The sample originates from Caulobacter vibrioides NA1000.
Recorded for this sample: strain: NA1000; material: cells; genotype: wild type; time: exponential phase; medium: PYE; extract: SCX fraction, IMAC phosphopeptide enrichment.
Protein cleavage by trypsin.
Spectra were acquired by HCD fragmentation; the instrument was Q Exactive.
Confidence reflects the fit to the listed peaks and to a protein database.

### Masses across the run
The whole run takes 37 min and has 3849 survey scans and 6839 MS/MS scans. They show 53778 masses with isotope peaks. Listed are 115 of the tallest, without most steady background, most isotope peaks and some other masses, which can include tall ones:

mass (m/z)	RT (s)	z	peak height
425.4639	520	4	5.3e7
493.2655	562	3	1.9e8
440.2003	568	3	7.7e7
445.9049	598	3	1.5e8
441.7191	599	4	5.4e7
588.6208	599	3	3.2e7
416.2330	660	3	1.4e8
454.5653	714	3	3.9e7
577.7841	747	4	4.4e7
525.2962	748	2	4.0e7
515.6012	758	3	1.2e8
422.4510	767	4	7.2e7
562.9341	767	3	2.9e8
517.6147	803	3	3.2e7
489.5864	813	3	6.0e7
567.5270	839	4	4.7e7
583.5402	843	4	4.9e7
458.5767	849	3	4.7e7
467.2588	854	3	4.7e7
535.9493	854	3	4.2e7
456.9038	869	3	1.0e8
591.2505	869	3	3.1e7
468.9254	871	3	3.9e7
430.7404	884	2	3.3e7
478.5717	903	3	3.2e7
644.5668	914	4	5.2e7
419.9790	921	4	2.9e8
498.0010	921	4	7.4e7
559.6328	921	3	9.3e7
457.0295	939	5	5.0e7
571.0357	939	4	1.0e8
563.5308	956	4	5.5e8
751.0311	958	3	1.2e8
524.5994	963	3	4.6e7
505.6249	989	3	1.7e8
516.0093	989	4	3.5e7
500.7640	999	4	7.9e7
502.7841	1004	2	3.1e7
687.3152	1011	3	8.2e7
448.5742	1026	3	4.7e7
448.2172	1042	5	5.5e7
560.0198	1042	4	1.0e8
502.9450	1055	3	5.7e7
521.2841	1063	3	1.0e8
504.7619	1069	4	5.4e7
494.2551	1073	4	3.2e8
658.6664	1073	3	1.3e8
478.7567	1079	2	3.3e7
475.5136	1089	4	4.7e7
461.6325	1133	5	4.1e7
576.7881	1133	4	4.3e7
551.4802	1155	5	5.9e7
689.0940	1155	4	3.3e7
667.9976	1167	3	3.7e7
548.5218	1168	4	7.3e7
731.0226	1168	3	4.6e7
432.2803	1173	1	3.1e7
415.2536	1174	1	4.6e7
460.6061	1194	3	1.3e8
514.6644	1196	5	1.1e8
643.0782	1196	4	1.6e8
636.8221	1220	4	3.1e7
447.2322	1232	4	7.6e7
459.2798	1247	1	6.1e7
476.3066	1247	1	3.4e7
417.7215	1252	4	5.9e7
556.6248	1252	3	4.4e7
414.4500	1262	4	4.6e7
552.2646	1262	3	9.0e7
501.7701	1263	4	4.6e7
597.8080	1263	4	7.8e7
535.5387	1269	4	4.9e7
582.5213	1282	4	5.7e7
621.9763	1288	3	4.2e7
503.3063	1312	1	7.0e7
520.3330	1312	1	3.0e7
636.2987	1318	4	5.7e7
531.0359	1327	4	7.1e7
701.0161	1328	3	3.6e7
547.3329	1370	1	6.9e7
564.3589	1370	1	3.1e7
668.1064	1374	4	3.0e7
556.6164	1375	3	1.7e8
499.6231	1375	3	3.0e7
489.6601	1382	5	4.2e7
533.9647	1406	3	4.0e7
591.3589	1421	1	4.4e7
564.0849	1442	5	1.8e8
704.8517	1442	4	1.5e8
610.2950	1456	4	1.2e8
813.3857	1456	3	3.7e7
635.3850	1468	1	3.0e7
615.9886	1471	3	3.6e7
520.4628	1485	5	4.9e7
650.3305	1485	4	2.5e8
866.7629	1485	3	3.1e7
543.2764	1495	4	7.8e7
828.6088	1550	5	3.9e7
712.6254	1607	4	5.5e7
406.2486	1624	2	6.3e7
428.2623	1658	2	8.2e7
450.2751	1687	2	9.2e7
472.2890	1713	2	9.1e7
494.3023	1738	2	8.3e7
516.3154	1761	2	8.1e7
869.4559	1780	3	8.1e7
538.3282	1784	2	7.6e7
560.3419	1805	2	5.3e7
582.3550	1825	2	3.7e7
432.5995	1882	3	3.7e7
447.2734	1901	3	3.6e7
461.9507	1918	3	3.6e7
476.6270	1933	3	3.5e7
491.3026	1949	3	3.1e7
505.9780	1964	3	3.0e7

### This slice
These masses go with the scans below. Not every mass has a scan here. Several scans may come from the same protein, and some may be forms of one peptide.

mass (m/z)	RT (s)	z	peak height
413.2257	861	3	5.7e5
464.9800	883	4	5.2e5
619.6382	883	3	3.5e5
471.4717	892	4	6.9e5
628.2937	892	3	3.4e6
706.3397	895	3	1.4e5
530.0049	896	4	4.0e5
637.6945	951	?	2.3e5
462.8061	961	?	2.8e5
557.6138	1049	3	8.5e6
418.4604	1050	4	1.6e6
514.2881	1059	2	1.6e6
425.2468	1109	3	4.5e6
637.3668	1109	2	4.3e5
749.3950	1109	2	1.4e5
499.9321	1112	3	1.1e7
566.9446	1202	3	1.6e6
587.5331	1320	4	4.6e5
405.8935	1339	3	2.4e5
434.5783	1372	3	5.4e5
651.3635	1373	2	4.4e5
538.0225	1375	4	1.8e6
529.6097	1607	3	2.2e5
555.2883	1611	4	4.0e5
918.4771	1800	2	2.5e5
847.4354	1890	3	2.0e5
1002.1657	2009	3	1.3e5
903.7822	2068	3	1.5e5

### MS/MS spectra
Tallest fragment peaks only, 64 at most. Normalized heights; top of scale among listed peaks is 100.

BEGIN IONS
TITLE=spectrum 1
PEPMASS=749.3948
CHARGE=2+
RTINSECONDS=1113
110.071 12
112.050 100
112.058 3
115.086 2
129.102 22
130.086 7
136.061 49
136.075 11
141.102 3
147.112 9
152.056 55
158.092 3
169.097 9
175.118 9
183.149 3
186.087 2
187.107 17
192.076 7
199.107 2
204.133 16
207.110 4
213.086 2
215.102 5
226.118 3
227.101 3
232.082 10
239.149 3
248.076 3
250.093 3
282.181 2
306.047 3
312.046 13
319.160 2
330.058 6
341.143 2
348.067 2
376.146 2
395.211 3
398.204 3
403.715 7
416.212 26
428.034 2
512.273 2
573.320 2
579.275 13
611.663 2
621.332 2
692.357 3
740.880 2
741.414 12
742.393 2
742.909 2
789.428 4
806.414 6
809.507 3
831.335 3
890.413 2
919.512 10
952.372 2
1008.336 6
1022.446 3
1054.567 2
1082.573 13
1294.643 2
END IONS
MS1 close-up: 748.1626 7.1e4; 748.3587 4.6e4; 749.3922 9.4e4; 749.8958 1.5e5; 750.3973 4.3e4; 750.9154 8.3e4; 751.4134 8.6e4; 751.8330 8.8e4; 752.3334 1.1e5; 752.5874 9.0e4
What each peak is: 147.112: y(1) | 204.133: y(2) | 319.160: y(3) | 416.212: y(4) | 579.275: y(5) | 692.357: y(6) | 186.087: b(2) | 403.715: b(7) 2+ | 919.512: b(8) | 1082.573: b(9) | 1294.643: b(11) | 129.102: y(1)-H2O | 130.086: y(1)-NH3 | 187.107: y(2)-NH3 | 398.204: y(4)-H2O | 158.092: a(2) | 740.880: p-NH3 2+ | 376.146: internal YPD | 110.071: Imm-H | 136.075: Imm-Y
Assignment: NAVDRLHIYPDGK (prob. 99%)

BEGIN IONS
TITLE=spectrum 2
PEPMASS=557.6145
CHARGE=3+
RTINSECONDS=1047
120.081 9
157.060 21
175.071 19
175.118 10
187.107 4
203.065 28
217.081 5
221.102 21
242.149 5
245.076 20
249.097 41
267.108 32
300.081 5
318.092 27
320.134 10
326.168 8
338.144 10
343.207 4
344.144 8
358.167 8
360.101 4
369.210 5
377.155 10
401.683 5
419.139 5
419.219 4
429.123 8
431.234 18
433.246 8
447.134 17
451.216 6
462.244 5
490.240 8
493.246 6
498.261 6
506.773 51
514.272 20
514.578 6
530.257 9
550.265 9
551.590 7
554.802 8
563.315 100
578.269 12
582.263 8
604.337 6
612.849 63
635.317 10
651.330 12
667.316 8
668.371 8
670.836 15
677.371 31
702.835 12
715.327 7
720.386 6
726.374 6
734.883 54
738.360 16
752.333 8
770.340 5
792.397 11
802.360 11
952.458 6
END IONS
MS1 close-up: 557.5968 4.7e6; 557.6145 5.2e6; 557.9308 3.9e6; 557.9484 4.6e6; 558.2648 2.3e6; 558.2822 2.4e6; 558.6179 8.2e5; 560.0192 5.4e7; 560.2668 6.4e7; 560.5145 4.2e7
What each peak is: 175.118: y(1) | 343.207: y(3) | 369.210: y(6) 2+ | 506.773: y(8) 2+ | 563.315: y(9) 2+ | 612.849: y(10) 2+ | 677.371: y(11) 2+ | 734.883: y(12) 2+ | 792.397: y(13) 2+ | 203.065: b(2) | 318.092: b(3) | 447.134: b(4) | 720.386: y(6)-NH3 | 498.261: y(8)-NH3 2+ | 554.802: y(9)-NH3 2+ | 604.337: y(10)-NH3 2+ | 668.371: y(11)-H2O 2+ | 726.374: y(12)-NH3 2+ | 300.081: b(3)-H2O | 429.123: b(4)-H2O | 175.071: a(2) | 419.139: a(4) | 217.081: internal DE-CO | 245.076: internal DE | 344.144: internal DEV | 360.101: internal DDE | 120.081: Imm-F
Assignment: SDDEVIFQHTRAPR (prob. 99%)

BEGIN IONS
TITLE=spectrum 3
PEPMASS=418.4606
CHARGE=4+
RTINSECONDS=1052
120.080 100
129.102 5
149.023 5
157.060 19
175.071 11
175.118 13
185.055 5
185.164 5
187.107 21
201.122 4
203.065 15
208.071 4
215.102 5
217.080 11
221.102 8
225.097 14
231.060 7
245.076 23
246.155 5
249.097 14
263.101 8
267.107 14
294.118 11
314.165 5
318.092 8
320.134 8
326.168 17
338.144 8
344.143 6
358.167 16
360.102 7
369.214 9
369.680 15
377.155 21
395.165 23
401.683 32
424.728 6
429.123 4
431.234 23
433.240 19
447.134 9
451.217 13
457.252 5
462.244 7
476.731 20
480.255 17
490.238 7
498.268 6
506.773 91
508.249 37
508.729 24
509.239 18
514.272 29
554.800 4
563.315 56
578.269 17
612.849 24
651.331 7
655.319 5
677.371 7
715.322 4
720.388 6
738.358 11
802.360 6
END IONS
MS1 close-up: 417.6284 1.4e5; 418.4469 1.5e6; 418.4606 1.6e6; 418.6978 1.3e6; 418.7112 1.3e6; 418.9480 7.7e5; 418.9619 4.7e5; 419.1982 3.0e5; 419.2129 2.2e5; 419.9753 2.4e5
The same neutral mass as scan 2, at another charge and at about the same time. Shared peaks include that scan's b(3), b(4), y(1), y(6) 2+, y(8) 2+, y(9) 2+, y(10) 2+ and y(11) 2+.
What each peak is: 175.118: y(1) | 369.214: y(6) 2+ | 433.240: y(7) 2+ | 506.773: y(8) 2+ | 563.315: y(9) 2+ | 612.849: y(10) 2+ | 677.371: y(11) 2+ | 203.065: b(2) | 318.092: b(3) | 447.134: b(4) | 720.388: y(6)-NH3 | 424.728: y(7)-NH3 2+ | 554.800: y(9)-NH3 2+ | 185.055: b(2)-H2O | 429.123: b(4)-H2O | 175.071: a(2) | 344.143: internal DEV | 360.102: internal DDE | 120.080: Imm-F
Assignment: SDDEVIFQHTRAPR (prob. 99%)
Probably co-isolated: EHAGLFDVSHM(+15.99)GQAR (4+), giving 246.155: y(2) | 267.107: b(2) | 338.144: b(3) | 395.165: b(4) | 431.234: y(4) | 508.249: b(5) | 578.269: y(5) | 655.319: b(6) | 802.360: y(7)

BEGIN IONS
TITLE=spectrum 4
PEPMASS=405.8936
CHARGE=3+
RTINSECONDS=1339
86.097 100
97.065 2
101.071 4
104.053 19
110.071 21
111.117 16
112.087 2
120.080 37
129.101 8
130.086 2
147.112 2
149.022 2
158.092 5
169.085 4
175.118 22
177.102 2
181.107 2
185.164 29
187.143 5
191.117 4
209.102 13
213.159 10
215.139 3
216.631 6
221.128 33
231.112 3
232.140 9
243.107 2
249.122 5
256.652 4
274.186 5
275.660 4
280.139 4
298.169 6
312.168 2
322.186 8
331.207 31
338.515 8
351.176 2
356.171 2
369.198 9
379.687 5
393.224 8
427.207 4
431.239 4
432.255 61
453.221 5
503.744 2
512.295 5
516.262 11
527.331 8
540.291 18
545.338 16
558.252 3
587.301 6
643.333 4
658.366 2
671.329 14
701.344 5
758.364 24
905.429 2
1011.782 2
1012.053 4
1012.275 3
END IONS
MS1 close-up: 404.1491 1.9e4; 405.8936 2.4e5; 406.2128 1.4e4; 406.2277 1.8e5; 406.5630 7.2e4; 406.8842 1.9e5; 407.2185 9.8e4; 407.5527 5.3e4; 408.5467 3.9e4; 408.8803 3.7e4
What each peak is: 175.118: y(1) | 274.186: y(2) | 331.207: y(3) | 432.255: y(4) | 216.631: y(4) 2+ | 545.338: y(5) | 322.186: b(3) | 393.224: b(4) | 540.291: b(5) | 671.329: b(6) | 158.092: y(1)-NH3 | 527.331: y(5)-H2O | 658.366: y(6)-H2O | 512.295: a(5) | 643.333: a(6) | 181.107: internal AH-CO | 187.143: internal LT-CO | 209.102: internal AH | 215.139: internal LT | 280.139: internal AHA | 356.171: internal HAF | 427.207: internal AHAF | 86.097: Imm-L/I | 104.053: Imm-M | 110.071: Imm-H | 112.087: Imm-R-NH3 | 120.080: Imm-F
Assignment: IAHAFMLTGVR (prob. 99%)
Probably co-isolated: VLTFGNAFHGR (3+), giving 213.159: b(2) | 232.140: y(2) | 369.198: y(3) | 516.262: y(4) | 587.301: y(5) | 701.344: y(6) | 758.364: y(7) | 905.429: y(8)

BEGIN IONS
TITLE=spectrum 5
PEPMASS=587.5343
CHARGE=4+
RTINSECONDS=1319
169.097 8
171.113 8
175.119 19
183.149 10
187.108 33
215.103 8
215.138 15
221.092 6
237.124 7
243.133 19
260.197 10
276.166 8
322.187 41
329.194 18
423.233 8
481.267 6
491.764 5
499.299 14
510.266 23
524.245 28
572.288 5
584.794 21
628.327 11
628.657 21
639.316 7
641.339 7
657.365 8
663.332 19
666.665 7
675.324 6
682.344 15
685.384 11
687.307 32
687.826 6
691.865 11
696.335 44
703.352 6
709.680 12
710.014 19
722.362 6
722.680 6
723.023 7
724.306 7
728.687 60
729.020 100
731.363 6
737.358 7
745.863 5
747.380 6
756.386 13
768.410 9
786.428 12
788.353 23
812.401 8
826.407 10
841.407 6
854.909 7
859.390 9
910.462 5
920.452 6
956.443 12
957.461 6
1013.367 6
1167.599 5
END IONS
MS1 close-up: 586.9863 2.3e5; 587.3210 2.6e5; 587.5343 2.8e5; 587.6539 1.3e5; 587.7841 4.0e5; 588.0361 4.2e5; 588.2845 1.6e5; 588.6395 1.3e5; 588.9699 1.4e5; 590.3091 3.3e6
What each peak is: 175.119: y(1) | 276.166: y(2) | 423.233: y(3) | 510.266: y(4) | 639.316: y(5) | 696.335: y(6) | 859.390: y(7) | 956.443: y(8) | 628.327: y(16) 3+ | 666.665: y(17) 3+ | 709.680: y(18) 3+ | 728.687: y(19) 3+ | 221.092: b(2) | 826.407: b(14) 2+ | 854.909: b(15) 2+ | 687.826: b(12)-NH3 2+ | 628.657: y(16) 3+ isotope | 710.014: y(18) 3+ isotope | 729.020: y(19) 3+ isotope
Assignment: YGEDFAGRREPIPYGESFTR (prob. 99%)

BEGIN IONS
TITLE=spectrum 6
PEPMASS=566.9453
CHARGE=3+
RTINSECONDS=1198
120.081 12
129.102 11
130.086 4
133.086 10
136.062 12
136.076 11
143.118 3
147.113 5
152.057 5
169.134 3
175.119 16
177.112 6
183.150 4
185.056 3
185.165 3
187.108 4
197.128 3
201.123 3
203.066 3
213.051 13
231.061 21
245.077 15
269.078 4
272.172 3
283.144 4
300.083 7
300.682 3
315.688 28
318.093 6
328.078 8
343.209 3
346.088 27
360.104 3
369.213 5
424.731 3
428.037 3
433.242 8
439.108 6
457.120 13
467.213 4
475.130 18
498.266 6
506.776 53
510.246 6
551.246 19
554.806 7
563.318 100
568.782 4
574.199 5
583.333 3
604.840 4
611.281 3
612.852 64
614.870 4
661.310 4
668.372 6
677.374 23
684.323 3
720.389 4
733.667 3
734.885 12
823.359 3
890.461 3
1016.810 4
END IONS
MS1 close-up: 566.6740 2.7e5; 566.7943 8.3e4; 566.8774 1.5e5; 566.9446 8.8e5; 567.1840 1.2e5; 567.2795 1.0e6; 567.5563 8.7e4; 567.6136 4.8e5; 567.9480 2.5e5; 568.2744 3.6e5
Relative to scan 2, the neutral mass is about 27.99 Da heavier. The peaks in common include scan 2's y(1), y(3), y(6) 2+, y(8) 2+, y(9) 2+, y(10) 2+, y(11) 2+ and y(12) 2+. Moved by the same mass: that scan's b(2) to 231.061, b(3) to 346.088, b(4) to 475.130.
What each peak is: 175.119: y(1) | 272.172: y(2) | 343.209: y(3) | 300.682: y(5) 2+ | 369.213: y(6) 2+ | 433.242: y(7) 2+ | 506.776: y(8) 2+ | 563.318: y(9) 2+ | 612.852: y(10) 2+ | 677.374: y(11) 2+ | 734.885: y(12) 2+ | 231.061: b(2) | 346.088: b(3) | 475.130: b(4) | 574.199: b(5) | 583.333: y(5)-NH3 | 720.389: y(6)-NH3 | 424.731: y(7)-NH3 2+ | 498.266: y(8)-NH3 2+ | 554.806: y(9)-NH3 2+ | 668.372: y(11)-H2O 2+ | 213.051: b(2)-H2O | 328.078: b(3)-H2O | 457.120: b(4)-H2O | 203.066: a(2) | 318.093: a(3) | 245.077: internal DE | 360.104: internal DDE | 120.081: Imm-F
Assignment: (+27.99)-SDDEVIFQHTRAPR (prob. 90%)

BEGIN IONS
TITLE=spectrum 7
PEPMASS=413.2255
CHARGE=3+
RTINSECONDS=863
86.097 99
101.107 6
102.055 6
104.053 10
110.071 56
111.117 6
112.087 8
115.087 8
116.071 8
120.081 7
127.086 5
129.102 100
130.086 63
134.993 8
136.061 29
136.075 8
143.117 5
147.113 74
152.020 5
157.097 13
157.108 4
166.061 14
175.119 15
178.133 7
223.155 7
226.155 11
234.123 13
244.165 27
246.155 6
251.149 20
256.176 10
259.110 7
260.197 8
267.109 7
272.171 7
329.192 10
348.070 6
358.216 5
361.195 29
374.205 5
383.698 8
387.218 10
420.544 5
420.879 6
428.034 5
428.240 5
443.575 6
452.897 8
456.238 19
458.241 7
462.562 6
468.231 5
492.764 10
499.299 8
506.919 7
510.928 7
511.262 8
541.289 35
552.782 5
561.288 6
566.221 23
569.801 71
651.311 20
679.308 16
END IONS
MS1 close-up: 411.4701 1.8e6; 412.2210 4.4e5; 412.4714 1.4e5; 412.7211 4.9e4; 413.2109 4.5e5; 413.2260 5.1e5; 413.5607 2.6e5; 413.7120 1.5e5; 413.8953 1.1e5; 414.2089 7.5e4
What each peak is: 175.119: y(1) | 272.171: y(2) | 329.192: y(3) | 499.299: y(5) | 428.240: y(8) 2+ | 492.764: y(9) 2+ | 541.289: y(10) 2+ | 361.195: y(10) 3+ | 569.801: y(11) 2+ | 157.097: b(2) | 157.108: y(1)-H2O | 561.288: y(11)-NH3 2+ | 129.102: a(2) | 226.155: a(3) | 86.097: Imm-L/I | 102.055: Imm-E | 112.087: Imm-R-NH3
Assignment: VGPERAEGLGPR (prob. 99%)

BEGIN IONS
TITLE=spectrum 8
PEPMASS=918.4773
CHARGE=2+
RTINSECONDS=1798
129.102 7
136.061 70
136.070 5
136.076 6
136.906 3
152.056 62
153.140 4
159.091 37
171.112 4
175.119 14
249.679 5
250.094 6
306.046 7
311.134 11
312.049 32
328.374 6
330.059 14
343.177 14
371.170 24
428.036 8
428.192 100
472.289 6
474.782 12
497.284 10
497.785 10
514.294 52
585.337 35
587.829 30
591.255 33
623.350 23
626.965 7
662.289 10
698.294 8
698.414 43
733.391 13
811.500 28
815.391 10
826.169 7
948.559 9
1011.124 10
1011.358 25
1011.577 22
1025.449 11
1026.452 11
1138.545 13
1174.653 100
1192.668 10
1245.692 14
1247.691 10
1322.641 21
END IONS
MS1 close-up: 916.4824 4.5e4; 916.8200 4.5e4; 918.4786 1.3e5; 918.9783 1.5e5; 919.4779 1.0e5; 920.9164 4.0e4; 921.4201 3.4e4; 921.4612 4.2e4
What each peak is: 175.119: y(1) | 514.294: y(4) | 585.337: y(5) | 698.414: y(6) | 811.500: y(7) | 948.559: y(8) | 474.782: y(8) 2+ | 1174.653: y(10) | 587.829: y(10) 2+ | 1245.692: y(11) | 623.350: y(11) 2+ | 733.391: y(13) 2+ | 371.170: b(3) | 428.192: b(4) | 591.255: b(5) | 662.289: b(6) | 1025.449: b(9) | 1322.641: b(12) | 343.177: a(3) | 136.076: Imm-Y | 159.091: Imm-W | 1026.452: b(9) isotope
Assignment: (+27.99)-VGWGYAPEHIIAPIER (prob. 85%)

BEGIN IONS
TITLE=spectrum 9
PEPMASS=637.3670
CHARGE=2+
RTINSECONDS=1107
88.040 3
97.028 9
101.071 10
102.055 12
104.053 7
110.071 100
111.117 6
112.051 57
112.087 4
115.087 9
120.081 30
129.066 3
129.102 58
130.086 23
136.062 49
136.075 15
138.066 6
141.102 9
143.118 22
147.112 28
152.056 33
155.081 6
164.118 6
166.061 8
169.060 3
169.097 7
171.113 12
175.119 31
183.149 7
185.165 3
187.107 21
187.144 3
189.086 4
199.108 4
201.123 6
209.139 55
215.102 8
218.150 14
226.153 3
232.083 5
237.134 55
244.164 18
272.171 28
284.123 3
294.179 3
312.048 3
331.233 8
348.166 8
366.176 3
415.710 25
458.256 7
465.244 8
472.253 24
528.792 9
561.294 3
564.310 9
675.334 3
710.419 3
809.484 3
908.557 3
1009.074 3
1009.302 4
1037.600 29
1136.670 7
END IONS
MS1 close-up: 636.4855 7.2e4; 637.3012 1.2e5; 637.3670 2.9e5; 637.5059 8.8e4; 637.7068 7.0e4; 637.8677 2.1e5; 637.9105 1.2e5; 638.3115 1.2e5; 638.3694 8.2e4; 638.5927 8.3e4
What each peak is: 147.112: y(1) | 218.150: y(2) | 331.233: y(3) | 710.419: y(6) | 809.484: y(7) | 908.557: y(8) | 1037.600: y(9) | 1136.670: y(10) | 237.134: b(2) | 366.176: b(3) | 465.244: b(4) | 564.310: b(5) | 415.710: b(7) 2+ | 472.253: b(8) 2+ | 528.792: b(9) 2+ | 129.102: y(1)-H2O | 130.086: y(1)-NH3 | 201.123: y(2)-NH3 | 348.166: b(3)-H2O | 209.139: a(2) | 102.055: Imm-E | 110.071: Imm-H
Assignment: HVEVVHELLAK (prob. 99%)

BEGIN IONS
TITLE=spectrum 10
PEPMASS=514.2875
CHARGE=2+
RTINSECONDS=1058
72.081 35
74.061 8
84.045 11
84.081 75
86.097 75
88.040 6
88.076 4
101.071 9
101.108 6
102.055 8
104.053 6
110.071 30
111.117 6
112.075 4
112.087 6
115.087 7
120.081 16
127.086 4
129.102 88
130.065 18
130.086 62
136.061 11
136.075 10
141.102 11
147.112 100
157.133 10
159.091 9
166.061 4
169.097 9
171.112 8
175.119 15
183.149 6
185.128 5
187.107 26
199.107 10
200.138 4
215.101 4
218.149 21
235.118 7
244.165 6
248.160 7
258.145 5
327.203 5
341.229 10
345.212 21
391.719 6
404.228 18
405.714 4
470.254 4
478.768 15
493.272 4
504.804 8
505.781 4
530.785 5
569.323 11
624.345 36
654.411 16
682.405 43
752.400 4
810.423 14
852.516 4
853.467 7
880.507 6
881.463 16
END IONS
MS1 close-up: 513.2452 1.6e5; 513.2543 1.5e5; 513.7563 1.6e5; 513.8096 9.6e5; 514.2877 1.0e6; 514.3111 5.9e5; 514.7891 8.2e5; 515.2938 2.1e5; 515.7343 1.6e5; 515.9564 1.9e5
What each peak is: 147.112: y(1) | 218.149: y(2) | 404.228: y(3) | 478.768: y(8) 2+ | 169.097: b(2) | 624.345: b(6) | 810.423: b(7) | 405.714: b(7) 2+ | 881.463: b(8) | 129.102: y(1)-H2O | 130.086: y(1)-NH3 | 200.138: y(2)-H2O | 470.254: y(8)-NH3 2+ | 141.102: a(2) | 853.467: a(8) | 84.081: Imm-K-NH3 | 86.097: Imm-L/I | 88.040: Imm-D | 101.108: Imm-K | 112.087: Imm-R-NH3 | 159.091: Imm-W
Assignment: APARLDWAK (prob. 99%)
Probably co-isolated: ALRPMLPTK (2+), giving 185.128: b(2) | 248.160: y(2) | 341.229: b(3) | 345.212: y(3) | 569.323: b(5) | 682.405: b(6) | 880.507: b(8)

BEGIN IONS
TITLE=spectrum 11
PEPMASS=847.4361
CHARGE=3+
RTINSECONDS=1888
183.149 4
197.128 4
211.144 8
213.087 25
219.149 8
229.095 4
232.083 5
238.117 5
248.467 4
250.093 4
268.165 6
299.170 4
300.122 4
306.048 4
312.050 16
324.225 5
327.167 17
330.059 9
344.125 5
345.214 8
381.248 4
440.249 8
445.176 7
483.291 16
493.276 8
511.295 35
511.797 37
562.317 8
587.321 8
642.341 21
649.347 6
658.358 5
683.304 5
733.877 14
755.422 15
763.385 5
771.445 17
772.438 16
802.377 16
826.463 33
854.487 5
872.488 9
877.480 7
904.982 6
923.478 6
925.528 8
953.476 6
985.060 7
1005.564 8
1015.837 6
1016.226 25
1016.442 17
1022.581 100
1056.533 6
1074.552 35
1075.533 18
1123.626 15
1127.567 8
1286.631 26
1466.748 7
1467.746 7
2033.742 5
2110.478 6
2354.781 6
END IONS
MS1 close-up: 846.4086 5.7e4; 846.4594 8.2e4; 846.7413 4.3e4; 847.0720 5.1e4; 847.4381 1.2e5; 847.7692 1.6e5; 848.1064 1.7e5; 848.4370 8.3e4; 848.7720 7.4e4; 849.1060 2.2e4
What each peak is: 642.341: y(5) | 755.422: y(6) | 826.463: y(7) | 925.528: y(8) | 1022.581: y(9) | 511.797: y(9) 2+ | 1123.626: y(10) | 562.317: y(10) 2+ | 1466.748: y(13) | 733.877: y(13) 2+ | 327.167: b(4) | 511.295: b(6) | 658.358: b(7) | 771.445: b(8) | 872.488: b(9) | 1074.552: b(11) | 1286.631: b(13) | 1005.564: y(9)-NH3 | 493.276: b(6)-H2O | 854.487: b(9)-H2O | 1056.533: b(11)-H2O | 299.170: a(4) | 483.291: a(6) | 197.128: internal PV | 213.087: internal DP | 268.165: internal PVA | 381.248: internal PVAL | 440.249: internal PGTAI | 445.176: internal PDMT | 587.321: internal PGTAIF | 649.347: internal PVALMH | 1467.746: y(13) isotope
Assignment: APGTAIFLTSDPDMTPVALMHNLK (prob. 98%)

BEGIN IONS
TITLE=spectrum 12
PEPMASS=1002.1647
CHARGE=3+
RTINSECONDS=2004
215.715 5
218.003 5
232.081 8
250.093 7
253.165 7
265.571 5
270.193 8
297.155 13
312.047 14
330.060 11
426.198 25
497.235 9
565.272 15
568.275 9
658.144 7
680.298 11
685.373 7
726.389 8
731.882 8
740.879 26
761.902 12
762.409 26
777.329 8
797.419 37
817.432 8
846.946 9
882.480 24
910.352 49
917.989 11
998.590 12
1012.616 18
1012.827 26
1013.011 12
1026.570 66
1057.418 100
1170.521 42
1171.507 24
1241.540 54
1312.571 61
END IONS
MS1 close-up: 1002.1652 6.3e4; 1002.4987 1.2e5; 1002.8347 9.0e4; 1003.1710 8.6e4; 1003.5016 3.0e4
What each peak is: 565.272: y(4) | 680.298: y(5) | 910.352: y(7) | 1057.418: y(8) | 1241.540: y(10) | 1312.571: y(11) | 270.193: b(2) | 1026.570: b(9) | 726.389: b(13) 2+ | 761.902: b(14) 2+ | 797.419: b(15) 2+ | 846.946: b(16) 2+ | 882.480: b(17) 2+ | 917.989: b(18) 2+ | 253.165: b(2)-NH3 | 297.155: internal PAQ | 426.198: internal PAQE | 497.235: internal PAQEA | 568.275: internal PAQEAA
Assignment: IRPPFNTSIPAQEAAVAALFDDDFQDR (prob. 90%)

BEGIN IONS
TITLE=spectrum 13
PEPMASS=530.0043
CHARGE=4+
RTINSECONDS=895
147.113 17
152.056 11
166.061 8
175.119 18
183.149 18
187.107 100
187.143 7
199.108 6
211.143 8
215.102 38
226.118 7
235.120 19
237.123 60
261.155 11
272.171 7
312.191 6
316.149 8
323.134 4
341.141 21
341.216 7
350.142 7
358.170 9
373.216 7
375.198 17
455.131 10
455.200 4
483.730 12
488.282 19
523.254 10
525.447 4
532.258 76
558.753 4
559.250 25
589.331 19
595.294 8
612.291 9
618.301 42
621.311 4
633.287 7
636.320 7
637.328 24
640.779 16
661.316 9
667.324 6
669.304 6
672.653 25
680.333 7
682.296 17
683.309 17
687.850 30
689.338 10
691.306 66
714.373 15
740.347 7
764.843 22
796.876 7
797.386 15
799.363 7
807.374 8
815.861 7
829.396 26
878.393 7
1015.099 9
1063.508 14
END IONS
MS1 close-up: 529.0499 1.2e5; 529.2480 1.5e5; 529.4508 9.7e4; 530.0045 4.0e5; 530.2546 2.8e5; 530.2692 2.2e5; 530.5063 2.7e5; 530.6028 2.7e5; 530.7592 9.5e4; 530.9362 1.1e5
What each peak is: 147.113: y(1) | 261.155: y(2) | 375.198: y(3) | 488.282: y(4) | 589.331: y(5) | 618.301: y(16) 3+ | 672.653: y(17) 3+ | 691.306: b(12) 2+ | 764.843: b(13) 2+ | 358.170: y(3)-NH3 | 682.296: b(12)-H2O 2+ | 237.123: a(2)
Assignment: TYTRGDSNRTNDFTINNK (prob. 90%)

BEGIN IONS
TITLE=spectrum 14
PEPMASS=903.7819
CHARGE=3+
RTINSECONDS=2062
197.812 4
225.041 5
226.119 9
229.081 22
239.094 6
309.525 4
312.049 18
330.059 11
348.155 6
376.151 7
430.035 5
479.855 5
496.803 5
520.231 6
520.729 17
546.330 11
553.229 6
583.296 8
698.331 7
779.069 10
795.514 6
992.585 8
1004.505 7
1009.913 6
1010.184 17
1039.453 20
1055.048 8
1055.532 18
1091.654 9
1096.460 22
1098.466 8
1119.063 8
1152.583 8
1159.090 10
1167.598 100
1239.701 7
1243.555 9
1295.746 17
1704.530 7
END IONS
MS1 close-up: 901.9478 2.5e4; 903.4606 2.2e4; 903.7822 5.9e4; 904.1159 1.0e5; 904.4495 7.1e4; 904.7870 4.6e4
What each peak is: 583.296: y(4) | 698.331: y(5) | 1039.453: y(8) | 520.231: y(8) 2+ | 1096.460: y(9) | 1243.555: y(10) | 1004.505: y(17) 2+ | 1055.048: y(18) 2+ | 1119.063: y(20) 2+ | 229.081: b(2) | 376.151: b(3) | 1167.598: b(11) | 1159.090: y(21)-NH3 2+ | 348.155: a(3) | 226.119: internal PGA
Assignment: (+27.99)-EAFPGATIVRPSIVFGPEDDFFNR (prob. 40%)

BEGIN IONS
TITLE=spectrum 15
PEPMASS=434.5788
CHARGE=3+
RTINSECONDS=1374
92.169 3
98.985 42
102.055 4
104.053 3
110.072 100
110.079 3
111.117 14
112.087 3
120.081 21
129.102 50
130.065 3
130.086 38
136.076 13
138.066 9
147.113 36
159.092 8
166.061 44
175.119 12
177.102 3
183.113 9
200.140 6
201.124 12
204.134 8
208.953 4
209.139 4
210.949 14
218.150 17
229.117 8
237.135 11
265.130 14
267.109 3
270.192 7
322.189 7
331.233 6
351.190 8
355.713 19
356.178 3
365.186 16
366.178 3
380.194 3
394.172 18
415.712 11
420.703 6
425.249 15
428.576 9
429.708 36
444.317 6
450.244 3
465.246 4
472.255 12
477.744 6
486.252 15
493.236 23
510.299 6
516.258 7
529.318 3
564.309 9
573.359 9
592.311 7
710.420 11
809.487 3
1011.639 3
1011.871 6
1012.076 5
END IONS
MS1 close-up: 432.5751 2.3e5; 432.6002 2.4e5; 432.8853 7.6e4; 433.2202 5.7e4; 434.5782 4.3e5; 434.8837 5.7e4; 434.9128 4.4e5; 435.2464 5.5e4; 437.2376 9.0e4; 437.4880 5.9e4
Compared with scan 9, the neutral mass is about 28.00 Da heavier. Recurring here: that scan's y(1), y(2), y(3), y(6) and y(7). Moved by the same mass, divided by the ion's charge: scan 9's b(2) to 265.130, b(3) to 394.172, b(4) to 493.236, b(5) to 592.311, b(7) 2+ to 429.708.
What each peak is: 147.113: y(1) | 218.150: y(2) | 331.233: y(3) | 444.317: y(4) | 573.359: y(5) | 710.420: y(6) | 355.713: y(6) 2+ | 809.487: y(7) | 166.061: b(1) | 265.130: b(2) | 394.172: b(3) | 493.236: b(4) | 592.311: b(5) | 365.186: b(6) 2+ | 429.708: b(7) 2+ | 486.252: b(8) 2+ | 129.102: y(1)-H2O | 130.086: y(1)-NH3 | 200.140: y(2)-H2O | 201.124: y(2)-NH3 | 510.299: y(9)-H2O 2+ | 356.178: b(6)-H2O 2+ | 420.703: b(7)-H2O 2+ | 138.066: a(1) | 237.135: a(2) | 366.178: a(3) | 465.246: a(4) | 428.576: p-H2O 3+ | 229.117: internal VE | 267.109: internal HE | 380.194: internal HEL | 102.055: Imm-E | 110.072: Imm-H
Assignment: (+27.99)-HVEVVHELLAK (prob. 85%)

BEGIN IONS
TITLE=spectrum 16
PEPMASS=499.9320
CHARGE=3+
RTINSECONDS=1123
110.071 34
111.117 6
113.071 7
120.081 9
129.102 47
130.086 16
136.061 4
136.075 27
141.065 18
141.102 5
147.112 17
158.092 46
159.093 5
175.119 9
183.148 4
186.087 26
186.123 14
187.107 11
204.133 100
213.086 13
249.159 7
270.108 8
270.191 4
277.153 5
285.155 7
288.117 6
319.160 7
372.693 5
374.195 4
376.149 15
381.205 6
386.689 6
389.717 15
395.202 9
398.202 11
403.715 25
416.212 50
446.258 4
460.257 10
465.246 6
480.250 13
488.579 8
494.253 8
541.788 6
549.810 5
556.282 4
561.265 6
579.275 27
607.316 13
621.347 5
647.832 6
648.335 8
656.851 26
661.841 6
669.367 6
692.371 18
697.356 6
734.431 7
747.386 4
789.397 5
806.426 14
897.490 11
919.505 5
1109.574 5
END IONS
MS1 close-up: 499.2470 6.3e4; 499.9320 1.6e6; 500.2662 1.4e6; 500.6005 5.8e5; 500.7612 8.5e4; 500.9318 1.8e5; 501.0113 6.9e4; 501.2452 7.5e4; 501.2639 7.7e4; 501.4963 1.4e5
The same neutral mass as scan 1, at another charge and at about the same time. The peaks in common include scan 1's b(2), b(7) 2+, b(8), y(1), y(2), y(3), y(4) and y(5).
What each peak is: 147.112: y(1) | 204.133: y(2) | 319.160: y(3) | 416.212: y(4) | 579.275: y(5) | 549.810: y(9) 2+ | 607.316: y(10) 2+ | 656.851: y(11) 2+ | 186.087: b(2) | 285.155: b(3) | 556.282: b(5) | 669.367: b(6) | 806.426: b(7) | 403.715: b(7) 2+ | 919.505: b(8) | 460.257: b(8) 2+ | 541.788: b(9) 2+ | 647.832: b(11) 2+ | 129.102: y(1)-H2O | 130.086: y(1)-NH3 | 186.123: y(2)-H2O | 187.107: y(2)-NH3 | 398.202: y(4)-H2O | 561.265: y(5)-H2O | 648.335: y(11)-NH3 2+ | 789.397: b(7)-NH3 | 395.202: b(7)-NH3 2+ | 158.092: a(2) | 494.253: p-NH3 3+ | 213.086: internal PD | 249.159: internal IY-CO | 270.108: internal PDG | 270.191: internal RL | 277.153: internal IY | 376.149: internal YPD | 110.071: Imm-H | 136.075: Imm-Y
Assignment: NAVDRLHIYPDGK (prob. 99%)

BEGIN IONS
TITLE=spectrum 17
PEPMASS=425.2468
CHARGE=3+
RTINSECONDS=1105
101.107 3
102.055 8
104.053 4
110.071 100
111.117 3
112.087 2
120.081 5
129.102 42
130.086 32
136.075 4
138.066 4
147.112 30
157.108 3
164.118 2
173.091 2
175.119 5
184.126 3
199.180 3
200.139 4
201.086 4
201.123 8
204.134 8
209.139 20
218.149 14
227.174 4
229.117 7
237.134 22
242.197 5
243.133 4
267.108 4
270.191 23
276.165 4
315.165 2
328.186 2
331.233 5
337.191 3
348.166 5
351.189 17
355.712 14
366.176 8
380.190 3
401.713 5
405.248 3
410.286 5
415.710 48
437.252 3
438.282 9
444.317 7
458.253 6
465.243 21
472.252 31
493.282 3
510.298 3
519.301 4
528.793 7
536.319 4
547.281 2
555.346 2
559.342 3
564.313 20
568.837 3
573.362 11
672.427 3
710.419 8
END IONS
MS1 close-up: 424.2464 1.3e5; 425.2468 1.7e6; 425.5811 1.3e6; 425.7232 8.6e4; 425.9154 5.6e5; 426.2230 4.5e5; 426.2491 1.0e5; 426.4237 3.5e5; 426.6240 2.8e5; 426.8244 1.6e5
The same neutral mass as scan 9, at another charge and at about the same time. Shared peaks include scan 9's b(5), b(7) 2+, b(8) 2+, b(9) 2+, y(1), y(2), y(3) and y(6).
What each peak is: 147.112: y(1) | 218.149: y(2) | 331.233: y(3) | 444.317: y(4) | 573.362: y(5) | 710.419: y(6) | 355.712: y(6) 2+ | 405.248: y(7) 2+ | 519.301: y(9) 2+ | 568.837: y(10) 2+ | 237.134: b(2) | 366.176: b(3) | 465.243: b(4) | 564.313: b(5) | 351.189: b(6) 2+ | 415.710: b(7) 2+ | 472.252: b(8) 2+ | 528.793: b(9) 2+ | 129.102: y(1)-H2O | 130.086: y(1)-NH3 | 200.139: y(2)-H2O | 201.123: y(2)-NH3 | 555.346: y(5)-H2O | 510.298: y(9)-H2O 2+ | 348.166: b(3)-H2O | 209.139: a(2) | 437.252: a(4) | 536.319: a(5) | 199.180: internal LL-CO | 227.174: internal LL | 229.117: internal VE | 243.133: internal EL | 267.108: internal HE | 328.186: internal VEV | 380.190: internal HEL | 101.107: Imm-K | 102.055: Imm-E | 110.071: Imm-H
Assignment: HVEVVHELLAK (prob. 99%)

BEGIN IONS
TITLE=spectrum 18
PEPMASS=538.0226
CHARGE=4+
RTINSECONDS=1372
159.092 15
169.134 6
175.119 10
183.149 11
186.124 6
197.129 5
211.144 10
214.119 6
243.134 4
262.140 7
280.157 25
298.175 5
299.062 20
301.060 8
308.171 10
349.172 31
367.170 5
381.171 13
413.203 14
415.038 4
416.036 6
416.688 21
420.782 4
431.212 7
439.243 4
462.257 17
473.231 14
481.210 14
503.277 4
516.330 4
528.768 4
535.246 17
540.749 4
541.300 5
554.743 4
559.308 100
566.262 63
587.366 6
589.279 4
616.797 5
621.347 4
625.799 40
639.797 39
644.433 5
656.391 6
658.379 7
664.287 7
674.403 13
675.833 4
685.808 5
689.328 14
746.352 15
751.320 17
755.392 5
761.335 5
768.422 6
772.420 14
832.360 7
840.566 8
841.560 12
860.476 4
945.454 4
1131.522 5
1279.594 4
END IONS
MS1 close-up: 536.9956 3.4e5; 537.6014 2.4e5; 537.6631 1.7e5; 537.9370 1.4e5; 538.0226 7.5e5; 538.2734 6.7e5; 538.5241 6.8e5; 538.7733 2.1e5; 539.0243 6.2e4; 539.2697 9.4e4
What each peak is: 262.140: y(2) | 349.172: y(3) | 462.257: y(4) | 559.308: y(5) | 280.157: y(5) 2+ | 658.379: y(6) | 772.420: y(7) | 308.171: b(3) | 761.335: b(8) | 381.171: b(8) 2+ | 416.688: b(9) 2+ | 945.454: b(10) | 473.231: b(10) 2+ | 1131.522: b(12) | 566.262: b(12) 2+ | 639.797: b(13) 2+ | 689.328: b(14) 2+ | 746.352: b(15) 2+ | 541.300: y(5)-H2O | 755.392: y(7)-NH3 | 169.134: internal VP-CO | 183.149: internal PL-CO | 186.124: internal VN-CO | 197.129: internal VP | 211.144: internal PL | 214.119: internal VN | 243.134: internal LE | 298.175: internal PLS | 413.203: internal PLSD
Assignment: VAHGDSGHALEGFVNVPLSDK (prob. 99%)

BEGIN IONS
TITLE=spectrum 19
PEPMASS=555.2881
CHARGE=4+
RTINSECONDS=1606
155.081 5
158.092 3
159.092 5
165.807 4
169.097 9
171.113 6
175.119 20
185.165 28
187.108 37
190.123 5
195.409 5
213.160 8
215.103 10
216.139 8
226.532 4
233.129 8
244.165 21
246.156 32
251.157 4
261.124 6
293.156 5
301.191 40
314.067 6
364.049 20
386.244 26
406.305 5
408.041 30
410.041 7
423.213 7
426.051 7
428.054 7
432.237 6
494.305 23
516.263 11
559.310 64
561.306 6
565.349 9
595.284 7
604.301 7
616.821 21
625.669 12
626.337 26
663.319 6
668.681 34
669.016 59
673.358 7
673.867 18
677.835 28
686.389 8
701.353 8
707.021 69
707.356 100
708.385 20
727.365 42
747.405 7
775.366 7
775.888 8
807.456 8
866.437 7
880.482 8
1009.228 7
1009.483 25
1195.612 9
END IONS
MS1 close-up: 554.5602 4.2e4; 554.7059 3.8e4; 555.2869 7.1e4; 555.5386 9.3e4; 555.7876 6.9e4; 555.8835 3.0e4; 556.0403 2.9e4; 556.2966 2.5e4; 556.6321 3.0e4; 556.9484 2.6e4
What each peak is: 175.119: y(1) | 246.156: y(2) | 559.310: y(10) 2+ | 616.821: y(11) 2+ | 673.358: y(12) 2+ | 625.669: y(16) 3+ | 668.681: y(17) 3+ | 707.021: y(18) 3+ | 215.103: b(2) | 707.356: b(12) 2+ | 158.092: y(1)-NH3 | 187.108: a(2) | 669.016: y(17) 3+ isotope
Assignment: VDEMRELLDGVRYAPVEAR (prob. 95%)

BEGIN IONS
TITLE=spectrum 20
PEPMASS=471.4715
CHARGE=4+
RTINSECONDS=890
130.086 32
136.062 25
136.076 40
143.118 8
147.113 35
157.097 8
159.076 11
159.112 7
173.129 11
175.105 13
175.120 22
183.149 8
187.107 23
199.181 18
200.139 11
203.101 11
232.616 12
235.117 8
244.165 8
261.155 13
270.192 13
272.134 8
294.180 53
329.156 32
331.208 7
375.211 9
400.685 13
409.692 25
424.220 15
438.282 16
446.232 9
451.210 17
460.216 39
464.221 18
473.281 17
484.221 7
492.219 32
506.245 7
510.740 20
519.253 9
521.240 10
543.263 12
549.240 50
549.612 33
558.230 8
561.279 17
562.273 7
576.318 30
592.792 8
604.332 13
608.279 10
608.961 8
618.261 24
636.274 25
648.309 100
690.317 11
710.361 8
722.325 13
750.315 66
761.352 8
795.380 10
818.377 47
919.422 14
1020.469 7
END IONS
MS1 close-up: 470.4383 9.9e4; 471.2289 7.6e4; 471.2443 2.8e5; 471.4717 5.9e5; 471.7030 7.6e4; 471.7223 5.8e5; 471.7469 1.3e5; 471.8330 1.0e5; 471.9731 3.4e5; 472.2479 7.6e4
What each peak is: 147.113: y(1) | 261.155: y(2) | 424.220: y(3) | 561.279: y(4) | 690.317: y(5) | 761.352: y(6) | 818.377: y(7) | 409.692: y(7) 2+ | 919.422: y(8) | 460.216: y(8) 2+ | 1020.469: y(9) | 510.740: y(9) 2+ | 272.134: b(2) | 329.156: b(3) | 492.219: b(4) | 549.240: b(5) | 636.274: b(6) | 750.315: b(7) | 130.086: y(1)-NH3 | 543.263: y(4)-H2O | 400.685: y(7)-H2O 2+ | 451.210: y(8)-H2O 2+ | 618.261: b(6)-H2O | 464.221: a(4) | 608.279: a(6) | 159.076: internal TG | 203.101: internal TT | 136.076: Imm-Y
Assignment: RDGYGSNLTTGAEHYNK (prob. 99%)

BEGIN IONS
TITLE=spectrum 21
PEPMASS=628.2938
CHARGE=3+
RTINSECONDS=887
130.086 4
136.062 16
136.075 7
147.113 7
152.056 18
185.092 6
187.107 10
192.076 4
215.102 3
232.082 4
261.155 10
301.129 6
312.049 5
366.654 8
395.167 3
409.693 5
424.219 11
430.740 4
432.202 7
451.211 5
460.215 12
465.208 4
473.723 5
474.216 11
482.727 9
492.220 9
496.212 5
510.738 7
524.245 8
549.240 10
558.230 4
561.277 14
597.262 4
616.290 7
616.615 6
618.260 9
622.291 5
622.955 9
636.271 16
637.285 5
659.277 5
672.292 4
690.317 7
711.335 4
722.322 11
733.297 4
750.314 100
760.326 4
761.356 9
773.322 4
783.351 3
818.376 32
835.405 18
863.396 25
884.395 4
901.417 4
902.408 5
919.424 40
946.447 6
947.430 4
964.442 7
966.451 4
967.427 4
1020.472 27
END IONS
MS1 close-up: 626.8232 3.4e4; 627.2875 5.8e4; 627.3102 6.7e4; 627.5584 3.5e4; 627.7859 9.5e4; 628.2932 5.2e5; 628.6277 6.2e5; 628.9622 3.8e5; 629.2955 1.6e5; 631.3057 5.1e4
Same neutral mass as scan 20, at another charge and at about the same time. Recurring here: that scan's y(5), y(6), y(7), y(7) 2+, y(8), y(8) 2+, y(9) and y(9) 2+.
What each peak is: 147.113: y(1) | 261.155: y(2) | 424.219: y(3) | 561.277: y(4) | 690.317: y(5) | 761.356: y(6) | 818.376: y(7) | 409.693: y(7) 2+ | 919.424: y(8) | 460.215: y(8) 2+ | 1020.472: y(9) | 510.738: y(9) 2+ | 492.220: b(4) | 549.240: b(5) | 636.271: b(6) | 750.314: b(7) | 863.396: b(8) | 432.202: b(8) 2+ | 964.442: b(9) | 482.727: b(9) 2+ | 130.086: y(1)-NH3 | 901.417: y(8)-H2O | 451.211: y(8)-H2O 2+ | 618.260: b(6)-H2O | 366.654: b(7)-H2O 2+ | 473.723: b(9)-H2O 2+ | 524.245: b(10)-H2O 2+ | 722.322: a(7) | 835.405: a(8) | 622.291: p-H2O 3+ | 301.129: internal HY | 395.167: internal GAEH | 136.075: Imm-Y
Assignment: RDGYGSNLTTGAEHYNK (prob. 99%)

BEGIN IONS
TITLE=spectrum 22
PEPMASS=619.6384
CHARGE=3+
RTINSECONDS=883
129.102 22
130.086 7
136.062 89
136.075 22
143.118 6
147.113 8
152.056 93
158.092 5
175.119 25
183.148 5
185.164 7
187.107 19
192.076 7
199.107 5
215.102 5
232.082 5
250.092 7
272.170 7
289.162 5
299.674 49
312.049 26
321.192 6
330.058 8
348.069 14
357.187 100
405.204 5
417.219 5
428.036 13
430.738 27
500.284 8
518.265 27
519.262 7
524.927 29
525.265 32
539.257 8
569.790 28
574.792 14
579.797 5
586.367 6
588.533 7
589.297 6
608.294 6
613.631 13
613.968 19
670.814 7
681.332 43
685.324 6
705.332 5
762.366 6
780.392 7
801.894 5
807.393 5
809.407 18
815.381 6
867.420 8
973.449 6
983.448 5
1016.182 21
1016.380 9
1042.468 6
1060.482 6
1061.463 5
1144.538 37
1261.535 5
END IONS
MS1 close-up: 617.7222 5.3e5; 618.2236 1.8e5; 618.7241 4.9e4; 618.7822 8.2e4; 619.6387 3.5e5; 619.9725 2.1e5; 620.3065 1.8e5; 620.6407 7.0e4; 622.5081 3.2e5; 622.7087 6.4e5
What each peak is: 175.119: y(1) | 289.162: y(3) | 417.219: y(4) | 518.265: y(5) | 681.332: y(6) | 780.392: y(7) | 867.420: y(8) | 1144.538: y(10) | 815.381: y(14) 2+ | 299.674: b(5) 2+ | 357.187: b(6) 2+ | 539.257: b(9) 2+ | 158.092: y(1)-NH3 | 973.449: b(8)-NH3 | 1060.482: b(9)-NH3 | 613.631: p-H2O 3+ | 613.968: p-NH3 3+ | 136.075: Imm-Y
Assignment: ARVRDDYNSVYTQGGR (prob. 99%)

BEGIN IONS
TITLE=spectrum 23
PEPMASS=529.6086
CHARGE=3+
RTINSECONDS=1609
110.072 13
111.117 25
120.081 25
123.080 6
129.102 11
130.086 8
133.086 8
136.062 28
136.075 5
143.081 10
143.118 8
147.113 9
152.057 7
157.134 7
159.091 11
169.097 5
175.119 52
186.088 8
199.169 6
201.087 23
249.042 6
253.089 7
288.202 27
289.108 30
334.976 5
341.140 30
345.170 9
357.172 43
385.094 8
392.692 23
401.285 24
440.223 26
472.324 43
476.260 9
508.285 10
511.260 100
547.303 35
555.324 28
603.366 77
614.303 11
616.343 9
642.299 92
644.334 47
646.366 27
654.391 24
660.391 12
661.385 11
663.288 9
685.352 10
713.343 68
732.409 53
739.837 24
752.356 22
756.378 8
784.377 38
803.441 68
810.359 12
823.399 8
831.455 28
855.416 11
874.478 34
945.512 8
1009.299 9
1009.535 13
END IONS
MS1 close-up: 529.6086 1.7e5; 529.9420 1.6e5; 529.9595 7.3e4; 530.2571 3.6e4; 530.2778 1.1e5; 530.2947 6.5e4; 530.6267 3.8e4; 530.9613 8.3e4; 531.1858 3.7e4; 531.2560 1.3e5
What each peak is: 175.119: y(1) | 288.202: y(2) | 401.285: y(3) | 472.324: y(4) | 603.366: y(5) | 732.409: y(6) | 803.441: y(7) | 874.478: y(8) | 945.512: y(9) | 440.223: b(4) | 511.260: b(5) | 642.299: b(6) | 713.343: b(7) | 357.172: b(7) 2+ | 784.377: b(8) | 392.692: b(8) 2+ | 855.416: b(9) | 614.303: a(6) | 756.378: a(8) | 143.081: internal AA | 169.097: internal AP | 201.087: internal AE
Assignment: RAPDAMAAAEMALIR (prob. 99%)

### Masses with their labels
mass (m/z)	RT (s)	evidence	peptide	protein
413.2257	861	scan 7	VGPERAEGLGPR	SalR-family ligand-binding transcriptional regulator (A0A0H3CAD0)
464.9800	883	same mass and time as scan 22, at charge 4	ARVRDDYNSVYTQGGR	TonB-dependent receptor (A0A0H3CB54)
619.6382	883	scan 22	ARVRDDYNSVYTQGGR	TonB-dependent receptor (A0A0H3CB54)
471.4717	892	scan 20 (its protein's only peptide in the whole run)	RDGYGSNLTTGAEHYNK	TonB-dependent receptor (A0A0H3C5N1) (rests on one peptide)
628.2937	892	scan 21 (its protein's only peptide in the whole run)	RDGYGSNLTTGAEHYNK	TonB-dependent receptor (A0A0H3C5N1) (rests on one peptide)
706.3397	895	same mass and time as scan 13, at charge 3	TYTRGDSNRTNDFTINNK	TonB-dependent receptor (A0A0H3CB54)
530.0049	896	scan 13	TYTRGDSNRTNDFTINNK	TonB-dependent receptor (A0A0H3CB54)
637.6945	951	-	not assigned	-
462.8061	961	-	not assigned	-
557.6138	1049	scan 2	SDDEVIFQHTRAPR	gltX
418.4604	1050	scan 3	SDDEVIFQHTRAPR	gltX
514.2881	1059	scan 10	APARLDWAK	gltX
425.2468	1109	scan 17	HVEVVHELLAK	gltX
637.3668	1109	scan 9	HVEVVHELLAK	gltX
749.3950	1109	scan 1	NAVDRLHIYPDGK	hisC1
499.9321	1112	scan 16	NAVDRLHIYPDGK	hisC1
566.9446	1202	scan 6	(+27.99)-SDDEVIFQHTRAPR	gltX
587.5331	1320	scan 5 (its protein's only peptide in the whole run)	YGEDFAGRREPIPYGESFTR	mRNA 3'-end processing factor (A0A0H3CDY8) (rests on one peptide)
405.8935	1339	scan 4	IAHAFMLTGVR	dnaX
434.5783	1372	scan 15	(+27.99)-HVEVVHELLAK	gltX
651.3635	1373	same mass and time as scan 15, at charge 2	(+27.99)-HVEVVHELLAK	gltX
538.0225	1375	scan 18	VAHGDSGHALEGFVNVPLSDK	TonB-dependent receptor (A0A0H3CB54)
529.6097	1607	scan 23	RAPDAMAAAEMALIR	dnaX
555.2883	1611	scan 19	VDEMRELLDGVRYAPVEAR	dnaX
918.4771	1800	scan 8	(+27.99)-VGWGYAPEHIIAPIER	hisC1
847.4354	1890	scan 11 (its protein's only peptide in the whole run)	APGTAIFLTSDPDMTPVALMHNLK	kup (rests on one peptide)
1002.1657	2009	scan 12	IRPPFNTSIPAQEAAVAALFDDDFQDR	hisC1
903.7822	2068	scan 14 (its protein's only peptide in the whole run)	(+27.99)-EAFPGATIVRPSIVFGPEDDFFNR (only a guess)	NADH-ubiquinone oxidoreductase subunit (A0A0H3CCA7), if the peptide is right (rests on one peptide)

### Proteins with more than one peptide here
- Scans 1, 8, 12 and 16: 3 peptides of Histidinol-phosphate aminotransferase 1 (hisC1, Q9A671). These scans cover residues 47-59 and 225-267 of its 359 residues.
- Scans 2, 3, 6, 9, 10, 15 and 17: 3 peptides of Glutamate--tRNA ligase (gltX, Q9A721). These scans cover residues 74-98 and 297-305 of its 470 residues.
- Scans 4, 19 and 23: 3 peptides of DNA polymerase III subunit gamma/tau (dnaX, A0A0H3C6E2). These scans cover residues 90-100, 158-176 and 400-414 of its 608 residues.
- Scans 13, 18 and 22: 3 peptides of TonB-dependent receptor (CCNA_03227, A0A0H3CB54). These scans cover residues 188-208 and 232-265 of its 796 residues.